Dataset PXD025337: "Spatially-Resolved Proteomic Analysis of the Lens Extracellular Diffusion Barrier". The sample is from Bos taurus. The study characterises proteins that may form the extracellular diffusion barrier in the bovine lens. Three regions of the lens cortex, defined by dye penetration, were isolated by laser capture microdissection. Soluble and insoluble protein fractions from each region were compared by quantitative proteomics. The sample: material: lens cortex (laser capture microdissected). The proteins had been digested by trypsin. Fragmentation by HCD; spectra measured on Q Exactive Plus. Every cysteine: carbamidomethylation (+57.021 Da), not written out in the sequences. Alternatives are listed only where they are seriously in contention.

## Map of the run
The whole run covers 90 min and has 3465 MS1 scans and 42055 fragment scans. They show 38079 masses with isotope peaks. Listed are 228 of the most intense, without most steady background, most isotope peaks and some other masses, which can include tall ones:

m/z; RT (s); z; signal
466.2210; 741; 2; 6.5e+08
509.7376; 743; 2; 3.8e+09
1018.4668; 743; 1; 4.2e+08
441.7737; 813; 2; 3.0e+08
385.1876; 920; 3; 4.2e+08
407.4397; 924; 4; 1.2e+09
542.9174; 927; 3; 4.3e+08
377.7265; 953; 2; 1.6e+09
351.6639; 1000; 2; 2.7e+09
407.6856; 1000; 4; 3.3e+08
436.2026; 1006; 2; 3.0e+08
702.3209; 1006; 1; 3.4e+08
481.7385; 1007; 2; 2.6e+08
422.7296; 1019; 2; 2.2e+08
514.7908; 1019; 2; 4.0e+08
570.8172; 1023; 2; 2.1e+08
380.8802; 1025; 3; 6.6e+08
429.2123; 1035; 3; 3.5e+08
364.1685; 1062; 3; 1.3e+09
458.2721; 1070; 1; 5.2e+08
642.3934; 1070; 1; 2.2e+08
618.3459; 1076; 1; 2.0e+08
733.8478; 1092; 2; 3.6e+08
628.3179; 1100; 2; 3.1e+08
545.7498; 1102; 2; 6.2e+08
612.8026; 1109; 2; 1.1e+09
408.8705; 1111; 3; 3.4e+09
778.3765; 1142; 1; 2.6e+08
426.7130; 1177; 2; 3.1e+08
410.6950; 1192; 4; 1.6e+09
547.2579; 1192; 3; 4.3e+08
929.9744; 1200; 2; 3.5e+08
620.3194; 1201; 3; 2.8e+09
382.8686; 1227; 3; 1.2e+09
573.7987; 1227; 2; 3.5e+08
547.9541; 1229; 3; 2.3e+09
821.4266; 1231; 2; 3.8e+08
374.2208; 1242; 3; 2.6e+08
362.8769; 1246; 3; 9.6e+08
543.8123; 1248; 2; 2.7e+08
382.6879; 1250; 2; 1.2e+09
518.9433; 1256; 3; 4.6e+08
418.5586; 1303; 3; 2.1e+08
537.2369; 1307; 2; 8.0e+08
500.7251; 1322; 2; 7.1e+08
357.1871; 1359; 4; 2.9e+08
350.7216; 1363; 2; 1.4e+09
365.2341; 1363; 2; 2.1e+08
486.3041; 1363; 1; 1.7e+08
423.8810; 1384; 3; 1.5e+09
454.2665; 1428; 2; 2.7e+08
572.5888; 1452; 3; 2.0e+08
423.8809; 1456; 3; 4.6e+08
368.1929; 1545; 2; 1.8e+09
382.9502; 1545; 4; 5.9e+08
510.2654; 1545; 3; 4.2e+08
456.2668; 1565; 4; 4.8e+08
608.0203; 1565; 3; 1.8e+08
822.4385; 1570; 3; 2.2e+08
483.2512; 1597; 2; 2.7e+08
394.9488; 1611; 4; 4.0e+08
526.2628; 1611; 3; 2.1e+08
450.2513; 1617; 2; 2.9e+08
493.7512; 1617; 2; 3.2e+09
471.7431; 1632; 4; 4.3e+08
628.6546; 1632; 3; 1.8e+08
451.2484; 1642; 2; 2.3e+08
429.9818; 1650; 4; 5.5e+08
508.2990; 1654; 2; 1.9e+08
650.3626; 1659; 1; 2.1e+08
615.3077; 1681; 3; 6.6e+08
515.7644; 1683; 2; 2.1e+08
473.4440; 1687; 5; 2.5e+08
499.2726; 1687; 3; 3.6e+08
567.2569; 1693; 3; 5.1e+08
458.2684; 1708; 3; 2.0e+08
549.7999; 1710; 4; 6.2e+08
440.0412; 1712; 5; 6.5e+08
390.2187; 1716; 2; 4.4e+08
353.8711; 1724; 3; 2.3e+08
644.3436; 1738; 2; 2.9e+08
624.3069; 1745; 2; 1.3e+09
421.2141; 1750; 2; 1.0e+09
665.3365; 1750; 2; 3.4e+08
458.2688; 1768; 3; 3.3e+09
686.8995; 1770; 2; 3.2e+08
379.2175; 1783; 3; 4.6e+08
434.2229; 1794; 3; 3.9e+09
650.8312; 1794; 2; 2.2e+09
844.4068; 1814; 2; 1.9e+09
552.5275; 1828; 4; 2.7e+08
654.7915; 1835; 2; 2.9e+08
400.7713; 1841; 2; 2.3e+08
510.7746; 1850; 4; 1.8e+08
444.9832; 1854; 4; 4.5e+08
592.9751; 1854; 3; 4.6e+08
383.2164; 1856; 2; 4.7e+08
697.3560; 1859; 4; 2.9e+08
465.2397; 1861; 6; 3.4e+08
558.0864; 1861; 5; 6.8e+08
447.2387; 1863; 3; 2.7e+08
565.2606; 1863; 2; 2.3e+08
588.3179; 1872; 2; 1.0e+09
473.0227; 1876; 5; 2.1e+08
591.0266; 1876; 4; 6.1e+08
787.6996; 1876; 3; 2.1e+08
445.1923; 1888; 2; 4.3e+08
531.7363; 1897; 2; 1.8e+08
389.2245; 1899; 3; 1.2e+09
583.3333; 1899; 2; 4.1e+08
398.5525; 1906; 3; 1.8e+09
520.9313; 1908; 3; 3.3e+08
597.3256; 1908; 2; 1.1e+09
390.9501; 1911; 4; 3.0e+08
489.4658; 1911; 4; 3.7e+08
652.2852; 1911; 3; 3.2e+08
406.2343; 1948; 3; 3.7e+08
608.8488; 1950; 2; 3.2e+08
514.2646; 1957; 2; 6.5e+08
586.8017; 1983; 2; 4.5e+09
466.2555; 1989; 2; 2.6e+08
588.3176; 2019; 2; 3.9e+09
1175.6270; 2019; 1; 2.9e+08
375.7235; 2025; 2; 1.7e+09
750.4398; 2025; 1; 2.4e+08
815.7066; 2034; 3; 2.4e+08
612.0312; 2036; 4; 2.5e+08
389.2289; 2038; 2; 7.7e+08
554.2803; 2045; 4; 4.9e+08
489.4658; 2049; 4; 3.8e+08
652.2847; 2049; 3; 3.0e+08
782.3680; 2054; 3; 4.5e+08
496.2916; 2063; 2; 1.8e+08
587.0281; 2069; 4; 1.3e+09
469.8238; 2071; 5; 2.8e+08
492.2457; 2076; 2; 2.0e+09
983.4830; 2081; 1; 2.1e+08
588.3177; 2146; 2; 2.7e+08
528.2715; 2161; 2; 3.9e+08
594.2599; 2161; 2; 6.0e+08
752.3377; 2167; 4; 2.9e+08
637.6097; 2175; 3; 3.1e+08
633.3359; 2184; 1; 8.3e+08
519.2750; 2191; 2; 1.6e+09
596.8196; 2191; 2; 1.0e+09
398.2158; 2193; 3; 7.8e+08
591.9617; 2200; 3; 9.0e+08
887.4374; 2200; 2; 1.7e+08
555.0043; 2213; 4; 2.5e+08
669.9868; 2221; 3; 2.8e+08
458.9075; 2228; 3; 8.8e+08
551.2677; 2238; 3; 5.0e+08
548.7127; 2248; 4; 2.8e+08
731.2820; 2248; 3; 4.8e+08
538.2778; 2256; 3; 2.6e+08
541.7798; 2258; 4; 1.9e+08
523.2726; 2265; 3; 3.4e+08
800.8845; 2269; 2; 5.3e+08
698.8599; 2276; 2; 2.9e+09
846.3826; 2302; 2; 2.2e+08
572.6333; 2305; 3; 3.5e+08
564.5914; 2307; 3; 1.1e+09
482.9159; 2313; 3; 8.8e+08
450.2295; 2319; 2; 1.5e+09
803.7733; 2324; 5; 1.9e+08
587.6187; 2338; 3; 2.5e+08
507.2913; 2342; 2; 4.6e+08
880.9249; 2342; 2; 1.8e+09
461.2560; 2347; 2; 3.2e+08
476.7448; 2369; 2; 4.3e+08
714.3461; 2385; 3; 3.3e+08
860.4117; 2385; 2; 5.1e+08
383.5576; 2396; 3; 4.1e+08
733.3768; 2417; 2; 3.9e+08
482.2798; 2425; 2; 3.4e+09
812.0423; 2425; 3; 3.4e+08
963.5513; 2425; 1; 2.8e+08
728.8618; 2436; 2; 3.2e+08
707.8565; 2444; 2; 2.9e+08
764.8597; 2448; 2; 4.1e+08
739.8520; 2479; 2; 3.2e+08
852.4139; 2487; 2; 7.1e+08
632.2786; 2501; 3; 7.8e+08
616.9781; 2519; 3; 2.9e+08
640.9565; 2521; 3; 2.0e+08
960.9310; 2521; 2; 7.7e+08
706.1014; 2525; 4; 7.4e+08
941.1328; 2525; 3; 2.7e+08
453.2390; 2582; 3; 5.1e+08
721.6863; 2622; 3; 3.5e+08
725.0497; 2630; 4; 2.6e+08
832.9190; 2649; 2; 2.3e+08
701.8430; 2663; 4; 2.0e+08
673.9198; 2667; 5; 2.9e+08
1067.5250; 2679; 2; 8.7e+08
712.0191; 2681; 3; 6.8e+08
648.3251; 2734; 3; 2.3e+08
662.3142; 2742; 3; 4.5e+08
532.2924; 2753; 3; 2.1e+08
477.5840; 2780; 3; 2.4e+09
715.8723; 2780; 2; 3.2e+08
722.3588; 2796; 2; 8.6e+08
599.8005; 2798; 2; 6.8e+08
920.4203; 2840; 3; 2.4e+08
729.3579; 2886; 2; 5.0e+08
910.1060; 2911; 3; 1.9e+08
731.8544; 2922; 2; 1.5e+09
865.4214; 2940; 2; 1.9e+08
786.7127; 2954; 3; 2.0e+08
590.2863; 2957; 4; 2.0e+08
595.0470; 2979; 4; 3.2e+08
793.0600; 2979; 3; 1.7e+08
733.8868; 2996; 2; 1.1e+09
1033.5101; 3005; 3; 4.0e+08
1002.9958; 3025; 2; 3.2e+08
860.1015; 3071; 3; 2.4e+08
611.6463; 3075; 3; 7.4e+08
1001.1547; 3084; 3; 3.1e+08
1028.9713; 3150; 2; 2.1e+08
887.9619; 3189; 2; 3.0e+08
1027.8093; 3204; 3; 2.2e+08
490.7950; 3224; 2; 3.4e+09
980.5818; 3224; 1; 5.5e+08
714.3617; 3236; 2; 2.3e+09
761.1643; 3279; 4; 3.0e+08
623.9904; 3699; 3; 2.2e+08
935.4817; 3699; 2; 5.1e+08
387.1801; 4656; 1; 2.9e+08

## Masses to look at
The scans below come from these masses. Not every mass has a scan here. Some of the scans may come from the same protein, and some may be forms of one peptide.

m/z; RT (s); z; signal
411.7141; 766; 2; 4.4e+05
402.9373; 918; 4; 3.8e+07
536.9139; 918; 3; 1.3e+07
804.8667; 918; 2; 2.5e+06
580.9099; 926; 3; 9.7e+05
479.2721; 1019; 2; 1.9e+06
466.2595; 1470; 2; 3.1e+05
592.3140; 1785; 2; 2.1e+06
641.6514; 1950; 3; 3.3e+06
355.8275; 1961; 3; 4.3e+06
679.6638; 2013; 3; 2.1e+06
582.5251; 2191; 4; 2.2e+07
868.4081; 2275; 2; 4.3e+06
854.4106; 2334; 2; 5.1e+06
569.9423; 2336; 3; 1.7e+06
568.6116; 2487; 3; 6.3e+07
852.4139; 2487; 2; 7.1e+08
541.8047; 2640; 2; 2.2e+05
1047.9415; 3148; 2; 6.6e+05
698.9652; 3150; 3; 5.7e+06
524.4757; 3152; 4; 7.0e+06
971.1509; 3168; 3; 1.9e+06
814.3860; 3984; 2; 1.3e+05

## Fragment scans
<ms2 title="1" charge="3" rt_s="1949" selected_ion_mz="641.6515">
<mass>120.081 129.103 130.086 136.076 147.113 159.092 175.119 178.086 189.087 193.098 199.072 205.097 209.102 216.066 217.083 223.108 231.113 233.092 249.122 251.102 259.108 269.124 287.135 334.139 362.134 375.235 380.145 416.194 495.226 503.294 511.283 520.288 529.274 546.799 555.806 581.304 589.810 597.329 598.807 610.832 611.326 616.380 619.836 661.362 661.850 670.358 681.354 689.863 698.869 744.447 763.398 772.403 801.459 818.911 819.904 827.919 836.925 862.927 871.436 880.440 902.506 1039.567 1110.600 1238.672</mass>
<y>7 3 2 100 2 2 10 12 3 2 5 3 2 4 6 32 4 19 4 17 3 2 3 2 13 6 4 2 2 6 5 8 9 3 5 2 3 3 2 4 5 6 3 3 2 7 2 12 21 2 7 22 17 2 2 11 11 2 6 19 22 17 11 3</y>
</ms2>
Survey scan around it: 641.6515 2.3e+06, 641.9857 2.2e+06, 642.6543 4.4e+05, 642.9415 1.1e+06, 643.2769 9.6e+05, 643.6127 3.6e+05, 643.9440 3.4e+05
Peptide call: YSEFGTQAHTGQLQSIR
Match confidence: very high
Competing matches: n/a
Peaks accounted for: y1 +R (175.119) | y3 +SI (375.235) | y4 +Q (503.294) | y5 +L (616.380) | y7 +GQ (801.459) | y8 +T (902.506) | y9 +H (1039.567) | y9^2+ (520.288) | y10 +A (1110.600) | y10^2+ (555.806) | y11 +Q (1238.672) | y11^2+ (619.836) | y12^2+ +T (670.358) | y13^2+ +G (698.869) | y14^2+ +F (772.403) | y15^2+ +E (836.925) | y16^2+ +S (880.440) | b2 +YS (251.102) | b3 +E (380.145) | y9-18^2+ (511.283) | y10-18^2+ (546.799) | y11-18^2+ (610.832) | y11-17^2+ (611.326) | y12-17^2+ (661.850) | y13-18^2+ (689.863) | y14-18^2+ (763.398) | y15-18^2+ (827.919) | y16-18^2+ (871.436) | b2-18 (233.092) | b3-18 (362.134) | a2 (223.108) | internal SE-28 (189.087) | internal SE-18 (199.072) | internal FG (205.097) | internal AH (209.102) | internal SE (217.083) | internal GTQ-18 (269.124) | internal GTQ (287.135) | internal EFG (334.139) | imm F (120.081) | imm Y (136.076)

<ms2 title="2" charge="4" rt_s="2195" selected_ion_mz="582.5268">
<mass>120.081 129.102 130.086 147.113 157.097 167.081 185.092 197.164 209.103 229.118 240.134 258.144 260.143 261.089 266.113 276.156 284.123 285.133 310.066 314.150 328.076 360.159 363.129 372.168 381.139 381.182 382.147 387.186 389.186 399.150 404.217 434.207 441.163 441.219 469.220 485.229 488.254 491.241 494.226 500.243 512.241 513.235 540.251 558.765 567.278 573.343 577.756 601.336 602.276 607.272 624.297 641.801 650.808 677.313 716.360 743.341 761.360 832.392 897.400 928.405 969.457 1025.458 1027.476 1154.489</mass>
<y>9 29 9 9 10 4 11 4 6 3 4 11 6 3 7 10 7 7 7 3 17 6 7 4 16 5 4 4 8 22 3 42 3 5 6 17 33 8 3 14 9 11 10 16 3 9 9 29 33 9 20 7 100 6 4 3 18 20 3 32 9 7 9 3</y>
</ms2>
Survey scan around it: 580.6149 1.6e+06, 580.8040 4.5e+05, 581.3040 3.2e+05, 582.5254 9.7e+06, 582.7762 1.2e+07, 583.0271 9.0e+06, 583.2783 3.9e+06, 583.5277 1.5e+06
Peptide call: MHCKVSLLDDTVYECVVEK at M+2
Match confidence: very low
Competing matches: n/a
Peaks accounted for: y1 +K (147.113) | y2 +E (276.156) | b6 (743.341) | b6^2+ (372.168) | b11^2+ (650.808) | b11^3+ (434.207) | b17^2+ (1025.458) | y1-18 (129.102) | y1-17 (130.086) | y2-18 (258.144) | b11-18^2+ (641.801)

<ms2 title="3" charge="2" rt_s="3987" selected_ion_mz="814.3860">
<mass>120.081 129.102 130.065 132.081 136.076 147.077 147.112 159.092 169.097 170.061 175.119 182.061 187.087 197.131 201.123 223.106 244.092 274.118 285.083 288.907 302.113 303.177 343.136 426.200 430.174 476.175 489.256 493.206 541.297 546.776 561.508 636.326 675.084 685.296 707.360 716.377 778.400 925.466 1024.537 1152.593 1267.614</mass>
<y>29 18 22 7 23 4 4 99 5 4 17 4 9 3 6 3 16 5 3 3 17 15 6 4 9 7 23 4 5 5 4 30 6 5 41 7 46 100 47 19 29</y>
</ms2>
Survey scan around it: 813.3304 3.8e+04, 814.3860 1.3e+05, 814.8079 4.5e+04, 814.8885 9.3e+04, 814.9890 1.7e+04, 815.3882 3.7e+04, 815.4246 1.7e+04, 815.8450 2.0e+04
Peptide call: SSWDQVFAAFWQR
Match confidence: very high
Competing matches: n/a
Peaks accounted for: y1 +R (175.119) | y2 +Q (303.177) | y3 +W (489.256) | y4 +F (636.326) | y5 +A (707.360) | y6 +A (778.400) | y7 +F (925.466) | y8 +V (1024.537) | y9 +Q (1152.593) | y10 +D (1267.614) | b4 (476.175) | b3-18 (343.136) | b6-18 (685.296) | a2 (147.077) | internal DQ (244.092) | internal SW (274.118) | internal WD (302.113) | internal WDQ (430.174) | imm F (120.081) | imm W (159.092)

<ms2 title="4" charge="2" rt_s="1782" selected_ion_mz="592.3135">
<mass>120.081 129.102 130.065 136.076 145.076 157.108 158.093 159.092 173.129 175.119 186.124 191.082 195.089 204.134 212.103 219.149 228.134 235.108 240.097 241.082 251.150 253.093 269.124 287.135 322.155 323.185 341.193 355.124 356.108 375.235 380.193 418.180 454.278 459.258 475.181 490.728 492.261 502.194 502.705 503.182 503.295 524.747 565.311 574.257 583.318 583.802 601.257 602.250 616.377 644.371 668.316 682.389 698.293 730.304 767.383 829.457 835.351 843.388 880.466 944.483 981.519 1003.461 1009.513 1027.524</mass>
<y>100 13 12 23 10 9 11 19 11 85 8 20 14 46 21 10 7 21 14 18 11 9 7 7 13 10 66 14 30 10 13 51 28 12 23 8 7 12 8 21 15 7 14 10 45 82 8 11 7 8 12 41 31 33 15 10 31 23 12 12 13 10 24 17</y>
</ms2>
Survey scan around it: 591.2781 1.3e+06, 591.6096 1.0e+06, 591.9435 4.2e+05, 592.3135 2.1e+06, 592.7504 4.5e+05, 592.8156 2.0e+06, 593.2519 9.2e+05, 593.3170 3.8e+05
Peptide call: RGYQYVLER
Match confidence: very high
Competing matches: n/a
Peaks accounted for: y1 +R (175.119) | y8 (1027.524) | b5 (668.316) | b6 +V (767.383) | b7 +L (880.466) | b8 +E (1009.513) | y1-18 (157.108) | y1-17 (158.093) | y2-17 (287.135) | a8 (981.519) | p-17^2+ (583.802) | imm Y (136.076)

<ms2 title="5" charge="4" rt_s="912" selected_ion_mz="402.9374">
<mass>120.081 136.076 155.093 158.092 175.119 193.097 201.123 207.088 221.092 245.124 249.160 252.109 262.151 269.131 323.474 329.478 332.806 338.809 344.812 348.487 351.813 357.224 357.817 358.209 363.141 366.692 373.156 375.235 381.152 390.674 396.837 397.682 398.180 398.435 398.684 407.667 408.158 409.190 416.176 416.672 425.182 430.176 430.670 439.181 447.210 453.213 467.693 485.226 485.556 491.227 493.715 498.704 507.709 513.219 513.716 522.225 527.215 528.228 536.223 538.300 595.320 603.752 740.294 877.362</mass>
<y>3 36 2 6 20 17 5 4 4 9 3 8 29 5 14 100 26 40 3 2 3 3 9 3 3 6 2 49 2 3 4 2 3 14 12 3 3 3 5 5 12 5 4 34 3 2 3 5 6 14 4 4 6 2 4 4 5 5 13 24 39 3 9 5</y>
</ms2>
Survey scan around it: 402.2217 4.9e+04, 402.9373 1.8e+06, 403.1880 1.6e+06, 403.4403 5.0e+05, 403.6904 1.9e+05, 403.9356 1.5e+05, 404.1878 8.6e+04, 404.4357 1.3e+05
Peptide call: MSCRQFSSSYLSR
Match confidence: high
Competing matches: n/a
Peaks accounted for: y1 +R (175.119) | y2 +S (262.151) | y3 +L (375.235) | y4 +Y (538.300) | b9^2+ (536.223) | y1-17 (158.092) | y2-17 (245.124) | y3-18 (357.224) | y3-17 (358.209) | b9-18^2+ (527.215) | p-18^4+ (398.435) | p-17^4+ (398.684) | imm F (120.081) | imm Y (136.076)

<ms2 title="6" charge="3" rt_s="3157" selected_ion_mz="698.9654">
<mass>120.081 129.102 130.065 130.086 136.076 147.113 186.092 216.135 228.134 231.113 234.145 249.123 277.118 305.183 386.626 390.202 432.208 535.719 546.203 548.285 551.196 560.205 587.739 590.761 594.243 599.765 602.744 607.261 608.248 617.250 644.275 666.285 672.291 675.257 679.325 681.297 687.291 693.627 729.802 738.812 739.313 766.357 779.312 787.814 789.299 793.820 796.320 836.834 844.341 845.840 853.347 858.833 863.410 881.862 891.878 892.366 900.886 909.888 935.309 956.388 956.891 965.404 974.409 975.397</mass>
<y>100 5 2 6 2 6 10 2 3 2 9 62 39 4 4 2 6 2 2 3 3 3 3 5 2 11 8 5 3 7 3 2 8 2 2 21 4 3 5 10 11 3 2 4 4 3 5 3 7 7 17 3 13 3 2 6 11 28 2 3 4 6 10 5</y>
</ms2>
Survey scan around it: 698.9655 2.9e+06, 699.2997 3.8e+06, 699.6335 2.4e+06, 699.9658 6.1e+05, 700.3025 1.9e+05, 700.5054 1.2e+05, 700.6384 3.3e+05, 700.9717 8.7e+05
Peptide call: FELNDDYPSLPSMGWASK, carrying a calcium ion in place of two protons (+37.947 Da) at an undetermined site
Match confidence: high
Competing matches: n/a
Peaks accounted for: y1 +K (147.113) | y2 +S (234.145) | y3 +A (305.183) | y5 +GW (548.285) | y6 +M (679.325) | y7 +S (766.357) | y8 +P (863.410) | y8^2+ (432.208) | y13^2+ (738.812) | y14^2+ +D (796.320) | y15^2+ +N (853.347) | y16^2+ +L (909.888) | y17^2+ +E (974.409) | b2 +FE (277.118) | b3 +L (390.202) | b7 (935.309) | y1-18 (129.102) | y1-17 (130.086) | y2-18 (216.135) | y13-18^2+ (729.802) | y14-17^2+ (787.814) | y15-18^2+ (844.341) | y16-18^2+ (900.886) | y17-18^2+ (965.404) | a2 (249.123) | internal LN (228.134) | imm F (120.081) | imm Y (136.076) | y13^2+ iso1 (739.313)

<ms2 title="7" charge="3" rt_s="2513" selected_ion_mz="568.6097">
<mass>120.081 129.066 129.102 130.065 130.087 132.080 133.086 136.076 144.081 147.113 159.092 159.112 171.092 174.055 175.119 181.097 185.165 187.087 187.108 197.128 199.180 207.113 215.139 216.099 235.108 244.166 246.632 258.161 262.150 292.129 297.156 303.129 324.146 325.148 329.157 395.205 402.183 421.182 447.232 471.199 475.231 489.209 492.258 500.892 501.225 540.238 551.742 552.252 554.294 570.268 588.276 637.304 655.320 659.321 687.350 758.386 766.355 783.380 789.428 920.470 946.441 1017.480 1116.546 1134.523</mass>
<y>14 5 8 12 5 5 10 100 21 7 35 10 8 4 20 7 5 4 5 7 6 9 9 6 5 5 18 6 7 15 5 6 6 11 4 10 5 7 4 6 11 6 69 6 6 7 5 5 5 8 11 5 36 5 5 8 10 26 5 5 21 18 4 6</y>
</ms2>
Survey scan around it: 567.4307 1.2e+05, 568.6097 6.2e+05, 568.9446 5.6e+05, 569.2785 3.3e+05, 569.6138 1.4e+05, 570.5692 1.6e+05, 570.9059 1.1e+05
Peptide call: VSSGAWVAYQYPGYR
Match confidence: very high
Competing matches: n/a
Peaks accounted for: y1 +R (175.119) | y3 +GY (395.205) | y4 +P (492.258) | y4^2+ (246.632) | y5 +Y (655.320) | y6 +Q (783.380) | y7 +Y (946.441) | y8 +A (1017.480) | y9 +V (1116.546) | b2 +VS (187.108) | b6 (588.276) | b7 +V (687.350) | b8 +A (758.386) | y4-17 (475.231) | y6-17 (766.355) | b6-18 (570.268) | a2 (159.112) | internal GA (129.066) | internal AY-28 (207.113) | internal SGA (216.099) | internal AY (235.108) | internal YQ (292.129) | internal SSGA (303.129) | imm Y (136.076) | imm W (159.092)

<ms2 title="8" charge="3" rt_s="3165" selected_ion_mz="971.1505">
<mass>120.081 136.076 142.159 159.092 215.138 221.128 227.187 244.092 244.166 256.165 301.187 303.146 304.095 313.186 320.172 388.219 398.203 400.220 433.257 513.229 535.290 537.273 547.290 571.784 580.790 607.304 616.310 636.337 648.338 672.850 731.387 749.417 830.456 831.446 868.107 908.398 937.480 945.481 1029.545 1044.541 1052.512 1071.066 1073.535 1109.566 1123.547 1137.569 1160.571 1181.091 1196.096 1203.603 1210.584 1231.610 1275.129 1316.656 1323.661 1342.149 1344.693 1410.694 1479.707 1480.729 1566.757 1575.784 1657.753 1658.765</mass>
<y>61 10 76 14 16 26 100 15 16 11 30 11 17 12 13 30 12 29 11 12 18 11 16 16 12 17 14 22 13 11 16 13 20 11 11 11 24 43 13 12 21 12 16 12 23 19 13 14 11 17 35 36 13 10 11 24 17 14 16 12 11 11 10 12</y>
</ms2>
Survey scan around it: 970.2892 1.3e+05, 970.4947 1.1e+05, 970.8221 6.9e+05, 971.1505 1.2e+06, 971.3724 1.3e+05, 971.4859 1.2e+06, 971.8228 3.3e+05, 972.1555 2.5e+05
Peptide call: VMELHKSYRSMTPAQADLEFLENAK at M+3
Match confidence: very low
Competing matches: YVQMLDQIARQMIDFYKDM(+15.99)VTQR at M+3 [very low]
Peaks accounted for, assuming the first: y22^2+ (1275.129) | b10 (1231.610) | b10^2+ (616.310) | b10-18^2+ (607.304) | imm F (120.081) | imm Y (136.076)

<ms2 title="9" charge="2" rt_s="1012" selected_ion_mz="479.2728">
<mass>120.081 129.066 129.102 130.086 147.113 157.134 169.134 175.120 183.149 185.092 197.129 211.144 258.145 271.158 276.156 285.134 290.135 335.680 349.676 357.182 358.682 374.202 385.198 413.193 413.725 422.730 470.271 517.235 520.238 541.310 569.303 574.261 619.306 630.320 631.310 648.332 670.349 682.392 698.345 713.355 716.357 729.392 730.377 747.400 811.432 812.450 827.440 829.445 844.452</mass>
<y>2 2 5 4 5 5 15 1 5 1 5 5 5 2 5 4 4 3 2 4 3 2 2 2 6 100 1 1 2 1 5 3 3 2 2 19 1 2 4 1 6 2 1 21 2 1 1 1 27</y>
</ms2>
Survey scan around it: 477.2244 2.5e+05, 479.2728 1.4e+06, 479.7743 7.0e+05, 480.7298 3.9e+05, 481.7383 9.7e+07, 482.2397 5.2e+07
Peptide call: KVFRS(+79.97)LK
Match confidence: very low
Competing matches: PIEVSREK [very low]
Peaks accounted for, assuming the first: y1 +K (147.113) | y5 (730.377) | y6 +V (829.445) | b5 (698.345) | b5^2+ (349.676) | b6 +L (811.432) | y1-18 (129.102) | y1-17 (130.086) | y5-17 (713.355) | y5-17^2+ (357.182) | b2-17 (211.144) | a5 (670.349) | p-18^2+ (470.271) | imm F (120.081)

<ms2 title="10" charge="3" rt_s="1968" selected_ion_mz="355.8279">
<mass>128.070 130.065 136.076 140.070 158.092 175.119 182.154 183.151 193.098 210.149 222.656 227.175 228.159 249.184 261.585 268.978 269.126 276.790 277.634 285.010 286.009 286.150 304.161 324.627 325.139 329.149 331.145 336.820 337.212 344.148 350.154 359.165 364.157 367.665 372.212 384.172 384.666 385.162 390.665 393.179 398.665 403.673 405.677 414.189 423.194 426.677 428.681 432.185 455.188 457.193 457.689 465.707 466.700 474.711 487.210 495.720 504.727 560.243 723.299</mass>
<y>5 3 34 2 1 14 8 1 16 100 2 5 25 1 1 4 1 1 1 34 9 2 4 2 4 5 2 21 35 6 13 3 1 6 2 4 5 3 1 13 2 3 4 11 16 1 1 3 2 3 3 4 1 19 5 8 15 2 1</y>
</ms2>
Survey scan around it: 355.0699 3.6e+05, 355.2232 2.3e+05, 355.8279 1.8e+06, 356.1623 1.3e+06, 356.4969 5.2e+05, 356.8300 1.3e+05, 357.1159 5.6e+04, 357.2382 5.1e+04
Peptide call: GYQYVLER with a calcium ion in place of two protons (+37.947 Da); the site is not settled
Match confidence: high
Competing matches: n/a
Peaks accounted for: y1 +R (175.119) | y3 +LE(+37.95) (455.188) | y4^2+ +V (277.634) | y5^2+ +Y (359.165) | y6^2+ +Q (423.194) | y7^2+ +Y (504.727) | y7^3+ (336.820) | y1-17 (158.092) | y6-18^2+ (414.189) | y7-18^2+ (495.720) | a2 (193.098) | p-17^3+ (350.154) | imm Y (136.076)

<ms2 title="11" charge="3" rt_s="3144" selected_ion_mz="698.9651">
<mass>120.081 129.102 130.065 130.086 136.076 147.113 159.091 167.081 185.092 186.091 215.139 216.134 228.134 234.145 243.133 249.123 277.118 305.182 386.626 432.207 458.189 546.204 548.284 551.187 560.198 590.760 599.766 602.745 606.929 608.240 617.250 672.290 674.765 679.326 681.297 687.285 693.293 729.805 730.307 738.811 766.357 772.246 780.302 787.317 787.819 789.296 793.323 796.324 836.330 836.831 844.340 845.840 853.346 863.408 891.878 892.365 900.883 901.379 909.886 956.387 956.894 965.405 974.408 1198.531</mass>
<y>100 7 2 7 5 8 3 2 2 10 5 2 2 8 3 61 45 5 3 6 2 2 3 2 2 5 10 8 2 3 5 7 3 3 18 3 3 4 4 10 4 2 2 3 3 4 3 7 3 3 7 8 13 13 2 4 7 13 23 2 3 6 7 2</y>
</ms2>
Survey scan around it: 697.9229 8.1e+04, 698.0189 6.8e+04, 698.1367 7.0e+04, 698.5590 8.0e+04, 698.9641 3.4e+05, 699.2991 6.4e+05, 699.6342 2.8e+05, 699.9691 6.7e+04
Same neutral mass and time as scan 6, whose y7, y8, y8^2+, y13^2+, y14^2+, y15^2+, y16^2+ and y17^2+ recur. So it is probably the same peptide, although on its own this scan gives no match.
Peptide call: not identified

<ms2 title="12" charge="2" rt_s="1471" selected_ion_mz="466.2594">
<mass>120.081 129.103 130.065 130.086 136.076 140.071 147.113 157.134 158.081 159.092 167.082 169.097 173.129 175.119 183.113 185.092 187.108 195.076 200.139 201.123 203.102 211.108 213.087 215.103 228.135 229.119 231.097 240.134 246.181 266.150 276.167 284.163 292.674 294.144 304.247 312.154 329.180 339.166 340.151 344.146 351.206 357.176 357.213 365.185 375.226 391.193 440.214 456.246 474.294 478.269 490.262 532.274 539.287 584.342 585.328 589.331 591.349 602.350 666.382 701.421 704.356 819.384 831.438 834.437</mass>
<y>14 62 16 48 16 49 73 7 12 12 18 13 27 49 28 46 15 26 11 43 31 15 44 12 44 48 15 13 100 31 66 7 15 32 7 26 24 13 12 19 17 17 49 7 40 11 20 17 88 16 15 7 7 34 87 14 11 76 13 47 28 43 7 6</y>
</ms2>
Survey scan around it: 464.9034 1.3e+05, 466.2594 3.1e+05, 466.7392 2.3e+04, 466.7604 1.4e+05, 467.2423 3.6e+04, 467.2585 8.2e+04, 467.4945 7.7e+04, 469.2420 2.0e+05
Peptide call: ETVQVEVK
Match confidence: very high
Competing matches: n/a
Peaks accounted for: y1 +K (147.113) | y2 +V (246.181) | y3 +E (375.226) | y4 +V (474.294) | y5 +Q (602.350) | y6 +V (701.421) | b2 +ET (231.097) | y1-18 (129.103) | y1-17 (130.086) | y3-18 (357.213) | y5-18 (584.342) | y5-17 (585.328) | y5-18^2+ (292.674) | b2-18 (213.087) | b3-18 (312.154) | b4-18 (440.214) | b5-18 (539.287) | a2 (203.102) | internal TV-28 (173.129) | internal TV-18 (183.113) | internal VQ-28 (200.139) | internal TV (201.123) | internal VE-18 (211.108) | internal VQ (228.135) | internal VE (229.119) | internal TVQ (329.180) | internal QVE-18 (339.166) | internal QVE (357.176) | internal VQVE (456.246)

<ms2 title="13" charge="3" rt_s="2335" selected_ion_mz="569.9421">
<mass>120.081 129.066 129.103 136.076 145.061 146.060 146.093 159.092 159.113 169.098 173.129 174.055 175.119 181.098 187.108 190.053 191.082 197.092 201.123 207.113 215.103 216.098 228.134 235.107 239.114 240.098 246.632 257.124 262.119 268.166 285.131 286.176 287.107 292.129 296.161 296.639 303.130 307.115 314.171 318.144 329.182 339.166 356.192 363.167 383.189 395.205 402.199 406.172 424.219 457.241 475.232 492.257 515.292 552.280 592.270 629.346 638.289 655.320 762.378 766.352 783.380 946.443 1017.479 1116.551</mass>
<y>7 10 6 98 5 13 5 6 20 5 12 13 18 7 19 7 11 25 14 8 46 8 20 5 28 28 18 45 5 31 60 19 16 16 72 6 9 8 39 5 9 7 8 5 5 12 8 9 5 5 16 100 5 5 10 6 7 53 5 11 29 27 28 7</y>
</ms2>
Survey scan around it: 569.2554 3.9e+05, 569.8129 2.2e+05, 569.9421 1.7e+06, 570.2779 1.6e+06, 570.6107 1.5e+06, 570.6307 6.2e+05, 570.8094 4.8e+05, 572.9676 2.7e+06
Compared with scan 7, the neutral mass is about 4.00 Da heavier. Recurring here: that scan's y3, y4, y4^2+, y5, y6, y7, y8 and y9. Shifted by that mass: that scan's b6 to 592.270, b8 to 762.378.
Peptide call: VSSGAW(+3.99)VAYQYPGYR
Match confidence: high
Competing matches: n/a
Peaks accounted for: y1 +R (175.119) | y3 +GY (395.205) | y4 +P (492.257) | y4^2+ (246.632) | y5 +Y (655.320) | y6 +Q (783.380) | y7 +Y (946.443) | y8 +A (1017.479) | y9 +V (1116.551) | b2 +VS (187.108) | b5 +SGA (402.199) | b6 +W(+3.99) (592.270) | b8 +VA (762.378) | y4-17 (475.232) | y5-17 (638.289) | y6-17 (766.352) | b2-18 (169.098) | a2 (159.113) | internal GA (129.066) | internal SG (145.061) | internal AY-28 (207.113) | internal SGA (216.098) | internal AY (235.107) | internal AW(+3.99) (262.119) | internal YQ (292.129) | internal SSGA (303.130) | internal YPG (318.144) | internal AYQ (363.167) | internal SGAW(+3.99) (406.172) | imm Y (136.076) | imm W (159.092)

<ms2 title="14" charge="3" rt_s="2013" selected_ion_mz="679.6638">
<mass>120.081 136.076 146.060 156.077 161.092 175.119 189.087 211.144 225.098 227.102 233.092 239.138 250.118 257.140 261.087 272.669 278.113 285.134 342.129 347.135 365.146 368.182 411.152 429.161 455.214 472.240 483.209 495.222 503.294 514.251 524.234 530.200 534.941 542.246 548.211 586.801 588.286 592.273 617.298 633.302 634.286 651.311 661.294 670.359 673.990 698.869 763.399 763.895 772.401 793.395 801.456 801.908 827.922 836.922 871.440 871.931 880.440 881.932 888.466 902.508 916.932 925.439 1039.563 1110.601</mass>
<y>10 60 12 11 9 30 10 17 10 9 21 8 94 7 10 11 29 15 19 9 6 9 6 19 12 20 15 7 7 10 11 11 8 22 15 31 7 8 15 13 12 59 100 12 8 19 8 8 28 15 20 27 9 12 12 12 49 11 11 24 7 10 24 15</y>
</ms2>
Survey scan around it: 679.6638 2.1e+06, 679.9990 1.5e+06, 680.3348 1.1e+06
Compared with scan 1, this peptide measures about 114.04 Da heavier. The peaks in common include that scan's y8, y9, y10, y12^2+, y13^2+, y14^2+, y15^2+ and y16^2+. Moved by the same mass: scan 1's b2 to 365.146 (b3 here).
Peptide call: NYSEFGTQAHTGQLQSIR
Match confidence: very high
Competing matches: n/a
Peaks accounted for: y1 +R (175.119) | y4 +QSI (503.294) | y7 +GQL (801.456) | y8 +T (902.508) | y9 +H (1039.563) | y10 +A (1110.601) | y12^2+ +TQ (670.359) | y13^2+ +G (698.869) | y14^2+ +F (772.401) | y15^2+ +E (836.922) | y16^2+ +S (880.440) | b2 +NY (278.113) | b3 +S (365.146) | y14-18^2+ (763.399) | y14-17^2+ (763.895) | y15-18^2+ (827.922) | y16-18^2+ (871.440) | y16-17^2+ (871.931) | b2-17 (261.087) | b3-18 (347.135) | a2 (250.118) | p-17^3+ (673.990) | imm F (120.081) | imm Y (136.076)

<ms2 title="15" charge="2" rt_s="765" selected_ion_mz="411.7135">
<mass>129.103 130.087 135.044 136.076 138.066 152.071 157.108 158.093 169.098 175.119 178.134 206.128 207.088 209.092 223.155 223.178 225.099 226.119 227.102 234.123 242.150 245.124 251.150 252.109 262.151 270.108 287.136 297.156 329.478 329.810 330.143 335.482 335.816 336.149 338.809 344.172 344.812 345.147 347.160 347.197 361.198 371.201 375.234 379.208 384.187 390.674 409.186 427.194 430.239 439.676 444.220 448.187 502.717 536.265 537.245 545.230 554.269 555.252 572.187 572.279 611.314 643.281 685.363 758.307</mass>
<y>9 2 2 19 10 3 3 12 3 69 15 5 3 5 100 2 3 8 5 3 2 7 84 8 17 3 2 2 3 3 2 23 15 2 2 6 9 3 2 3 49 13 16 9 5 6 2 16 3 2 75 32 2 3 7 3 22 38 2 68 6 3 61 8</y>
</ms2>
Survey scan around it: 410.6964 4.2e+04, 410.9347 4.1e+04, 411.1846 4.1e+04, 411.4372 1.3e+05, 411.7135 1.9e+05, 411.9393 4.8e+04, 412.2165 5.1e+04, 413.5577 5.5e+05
Peptide call: HLQPGDR
Match confidence: very high
Competing matches: n/a
Peaks accounted for: y1 +R (175.119) | y4 +PGD (444.220) | y5 +Q (572.279) | y6 +L (685.363) | b2 +HL (251.150) | b3 +Q (379.208) | y1-18 (157.108) | y1-17 (158.093) | y3-17 (330.143) | y4-17 (427.194) | y5-18 (554.269) | y5-17 (555.252) | b3-18 (361.198) | a2 (223.155) | internal QP (226.119) | internal LQ (242.150) | internal PGD (270.108)

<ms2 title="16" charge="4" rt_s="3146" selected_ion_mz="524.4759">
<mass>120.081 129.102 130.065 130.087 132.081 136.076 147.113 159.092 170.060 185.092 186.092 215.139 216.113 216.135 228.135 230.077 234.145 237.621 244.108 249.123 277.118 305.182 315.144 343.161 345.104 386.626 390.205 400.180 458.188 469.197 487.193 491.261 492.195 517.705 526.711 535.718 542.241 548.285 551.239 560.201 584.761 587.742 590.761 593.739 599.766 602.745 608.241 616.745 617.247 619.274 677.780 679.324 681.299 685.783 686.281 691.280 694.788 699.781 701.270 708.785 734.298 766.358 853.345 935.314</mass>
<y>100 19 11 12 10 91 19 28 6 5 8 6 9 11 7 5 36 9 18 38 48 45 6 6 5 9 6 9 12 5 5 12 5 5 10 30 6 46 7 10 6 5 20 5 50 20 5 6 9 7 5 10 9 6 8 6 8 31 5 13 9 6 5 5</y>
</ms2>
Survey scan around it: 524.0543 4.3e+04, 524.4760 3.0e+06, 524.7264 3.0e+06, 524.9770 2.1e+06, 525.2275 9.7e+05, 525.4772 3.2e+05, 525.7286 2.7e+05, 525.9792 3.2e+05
Same neutral mass and time as scan 6, whose b3, b7, y2, y3, y5, y6, y7 and y15^2+ recur. So this is probably the same peptide, though this scan can't settle it alone.
Peptide call: no peptide assigned

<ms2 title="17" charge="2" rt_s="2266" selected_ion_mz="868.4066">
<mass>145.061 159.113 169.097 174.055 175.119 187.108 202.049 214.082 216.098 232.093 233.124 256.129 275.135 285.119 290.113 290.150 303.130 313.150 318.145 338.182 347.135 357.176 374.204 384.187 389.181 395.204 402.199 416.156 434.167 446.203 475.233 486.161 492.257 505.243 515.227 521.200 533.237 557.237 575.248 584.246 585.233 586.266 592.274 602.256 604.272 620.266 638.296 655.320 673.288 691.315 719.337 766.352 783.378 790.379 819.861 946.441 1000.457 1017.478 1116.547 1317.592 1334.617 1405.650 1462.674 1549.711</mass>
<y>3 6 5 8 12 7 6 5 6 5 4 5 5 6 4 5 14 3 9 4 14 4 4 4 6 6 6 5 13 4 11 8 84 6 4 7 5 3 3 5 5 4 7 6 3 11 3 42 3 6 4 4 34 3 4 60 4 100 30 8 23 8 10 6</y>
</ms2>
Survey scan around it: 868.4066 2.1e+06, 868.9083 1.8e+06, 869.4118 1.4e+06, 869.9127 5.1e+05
Compared with scan 7, the neutral mass is about 31.99 Da heavier. The peaks in common include scan 7's y1, y3, y4, y5, y6, y7, y8 and y9. Moved by the same mass: that scan's b6 to 620.266, b7 to 719.337, b8 to 790.379.
Peptide call: VSSGAW(+31.99)VAYQYPGYR
Match confidence: high
Competing matches: n/a
Peaks accounted for: y1 +R (175.119) | y2 +Y (338.182) | y3 +G (395.204) | y4 +P (492.257) | y5 +Y (655.320) | y6 +Q (783.378) | y7 +Y (946.441) | y8 +A (1017.478) | y9 +V (1116.547) | y10 +W(+31.99) (1334.617) | y11 +A (1405.650) | y12 +G (1462.674) | y13 +S (1549.711) | b2 +VS (187.108) | b5 +SGA (402.199) | b6 +W(+31.99) (620.266) | b7 +V (719.337) | b8 +A (790.379) | y4-17 (475.233) | y5-17 (638.296) | y6-17 (766.352) | y8-17 (1000.457) | y10-17 (1317.592) | b2-18 (169.097) | b3-18 (256.129) | b4-18 (313.150) | b5-18 (384.187) | b6-18 (602.256) | a2 (159.113) | a5 (374.204) | a6 (592.274) | internal SG (145.061) | internal SSG-18 (214.082) | internal SGA (216.098) | internal SSG (232.093) | internal AW(+31.99) (290.113) | internal W(+31.99)V-28 (290.150) | internal SSGA (303.130) | internal W(+31.99)V (318.145) | internal GAW(+31.99) (347.135) | internal AW(+31.99)V (389.181) | internal SGAW(+31.99) (434.167) | internal GAW(+31.99)V (446.203)

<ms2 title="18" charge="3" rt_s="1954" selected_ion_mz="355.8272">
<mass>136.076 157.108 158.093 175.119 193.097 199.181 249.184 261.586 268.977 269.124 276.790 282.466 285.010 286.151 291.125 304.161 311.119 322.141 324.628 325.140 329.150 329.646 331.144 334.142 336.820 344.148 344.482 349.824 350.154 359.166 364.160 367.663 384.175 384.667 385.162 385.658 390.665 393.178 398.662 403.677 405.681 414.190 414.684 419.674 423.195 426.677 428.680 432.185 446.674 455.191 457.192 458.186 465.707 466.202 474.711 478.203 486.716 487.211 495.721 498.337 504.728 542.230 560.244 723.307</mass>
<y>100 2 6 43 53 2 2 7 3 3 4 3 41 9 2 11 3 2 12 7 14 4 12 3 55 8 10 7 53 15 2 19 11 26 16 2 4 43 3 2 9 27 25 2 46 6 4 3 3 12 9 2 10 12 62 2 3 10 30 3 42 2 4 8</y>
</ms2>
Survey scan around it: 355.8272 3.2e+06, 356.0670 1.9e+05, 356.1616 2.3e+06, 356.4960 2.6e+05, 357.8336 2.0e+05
The same precursor as scan 10 and at about the same time. Shared peaks include that scan's y1, y3, y5^2+, y6^2+, y7^2+ and y7^3+.
Peptide call: GYQYVLER with a calcium ion in place of two protons (+37.947 Da); the site is not settled
Match confidence: high
Competing matches: n/a
Peaks accounted for: y1 +R (175.119) | y3 +LE(+37.95) (455.191) | y5^2+ +YV (359.166) | y6^2+ +Q (423.195) | y6^3+ (282.466) | y7^2+ +Y (504.728) | y7^3+ (336.820) | y1-18 (157.108) | y1-17 (158.093) | y4-17^2+ (269.124) | y6-18^2+ (414.190) | y6-17^2+ (414.684) | y7-18^2+ (495.721) | b3-18 (331.144) | a2 (193.097) | p-18^3+ (349.824) | p-17^3+ (350.154) | imm Y (136.076)

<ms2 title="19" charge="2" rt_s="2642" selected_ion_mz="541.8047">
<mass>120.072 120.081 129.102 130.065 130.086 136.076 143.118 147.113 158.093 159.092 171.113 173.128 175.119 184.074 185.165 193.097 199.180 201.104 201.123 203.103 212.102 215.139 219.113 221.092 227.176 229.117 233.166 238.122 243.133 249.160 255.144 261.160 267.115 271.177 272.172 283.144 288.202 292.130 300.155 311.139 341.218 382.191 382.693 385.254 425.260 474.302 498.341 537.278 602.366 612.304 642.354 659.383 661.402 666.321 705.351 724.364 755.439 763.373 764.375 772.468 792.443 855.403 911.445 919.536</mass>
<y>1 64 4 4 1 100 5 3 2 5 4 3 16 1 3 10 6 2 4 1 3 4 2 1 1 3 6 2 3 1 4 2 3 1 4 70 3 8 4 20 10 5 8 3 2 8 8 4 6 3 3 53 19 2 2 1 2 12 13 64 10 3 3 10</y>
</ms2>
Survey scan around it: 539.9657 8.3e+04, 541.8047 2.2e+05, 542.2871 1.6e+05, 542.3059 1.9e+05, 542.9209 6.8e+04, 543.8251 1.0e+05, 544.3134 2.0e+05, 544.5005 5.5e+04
Peptide call: YFLGQSVLR
Match confidence: very high
Competing matches: n/a
Peaks accounted for: y1 +R (175.119) | y2 +L (288.202) | y4 +SV (474.302) | y5 +Q (602.366) | y6 +G (659.383) | y7 +L (772.468) | y8 +F (919.536) | b2 +YF (311.139) | y1-17 (158.093) | y2-17 (271.177) | y6-17 (642.354) | y7-17 (755.439) | a2 (283.144) | internal LG-28 (143.118) | internal LG (171.113) | internal FL-28 (233.166) | internal FL (261.160) | imm F (120.081) | imm Y (136.076)

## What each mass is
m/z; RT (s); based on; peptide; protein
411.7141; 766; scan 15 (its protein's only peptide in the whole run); HLQPGDR; SORD (rests on one peptide)
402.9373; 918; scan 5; MSCRQFSSSYLSR; KRT9 of Homo sapiens (or a close relative), a contaminant
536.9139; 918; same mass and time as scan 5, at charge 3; MSCRQFSSSYLSR; KRT9 of Homo sapiens (or a close relative), a contaminant
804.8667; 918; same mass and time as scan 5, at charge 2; MSCRQFSSSYLSR; KRT9 of Homo sapiens (or a close relative), a contaminant
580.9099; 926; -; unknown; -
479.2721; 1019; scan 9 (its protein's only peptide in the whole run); KVFRS(+79.97)LK (only a guess); MBTPS1, if the peptide is right (rests on one peptide)
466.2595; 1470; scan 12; ETVQVEVK; EPB41
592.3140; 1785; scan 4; RGYQYVLER; CRYBA2
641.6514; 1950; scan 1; YSEFGTQAHTGQLQSIR; CRYBA2
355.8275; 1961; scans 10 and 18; GYQYVLER and a calcium ion in place of two protons (+37.947 Da), position not fixed by the fragments; CRYBA2
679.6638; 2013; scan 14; NYSEFGTQAHTGQLQSIR; CRYBA2
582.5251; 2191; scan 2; MHCKVSLLDDTVYECVVEK at M+2 (only a guess); EPB41, if the peptide is right
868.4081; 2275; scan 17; VSSGAW(+31.99)VAYQYPGYR; CRYBA2
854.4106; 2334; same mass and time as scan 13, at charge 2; VSSGAW(+3.99)VAYQYPGYR; CRYBA2
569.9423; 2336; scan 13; VSSGAW(+3.99)VAYQYPGYR; CRYBA2
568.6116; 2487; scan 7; VSSGAWVAYQYPGYR; CRYBA2
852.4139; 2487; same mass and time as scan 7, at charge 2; VSSGAWVAYQYPGYR; CRYBA2
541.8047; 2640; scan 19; YFLGQSVLR; PRELID1
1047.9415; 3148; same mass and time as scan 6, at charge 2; FELNDDYPSLPSMGWASK and a calcium ion in place of two protons (+37.947 Da), position not fixed by the fragments; CRYBA2
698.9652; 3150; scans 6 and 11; FELNDDYPSLPSMGWASK + a calcium ion in place of two protons (+37.947 Da) (site open); CRYBA2
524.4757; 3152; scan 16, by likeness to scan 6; FELNDDYPSLPSMGWASK with a calcium ion in place of two protons (+37.947 Da) (unlocalised); CRYBA2
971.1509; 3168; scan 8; VMELHKSYRSMTPAQADLEFLENAK at M+3 (only a guess); EPB41, if the peptide is right
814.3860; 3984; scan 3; SSWDQVFAAFWQR; PRELID1

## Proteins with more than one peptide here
- Scans 1, 4, 6, 7, 10, 13, 14, 17 and 18: 6 peptides of Beta-crystallin A2 (CRYBA2, P26444). These scans cover residues 121-138, 145-167 and 176-193 of its 197 residues.
- Scans 3 and 19: 2 peptides of PRELI domain-containing protein 1, mitochondrial (PRELID1, Q32KN9). These scans cover residues 4-25 of its 219 residues.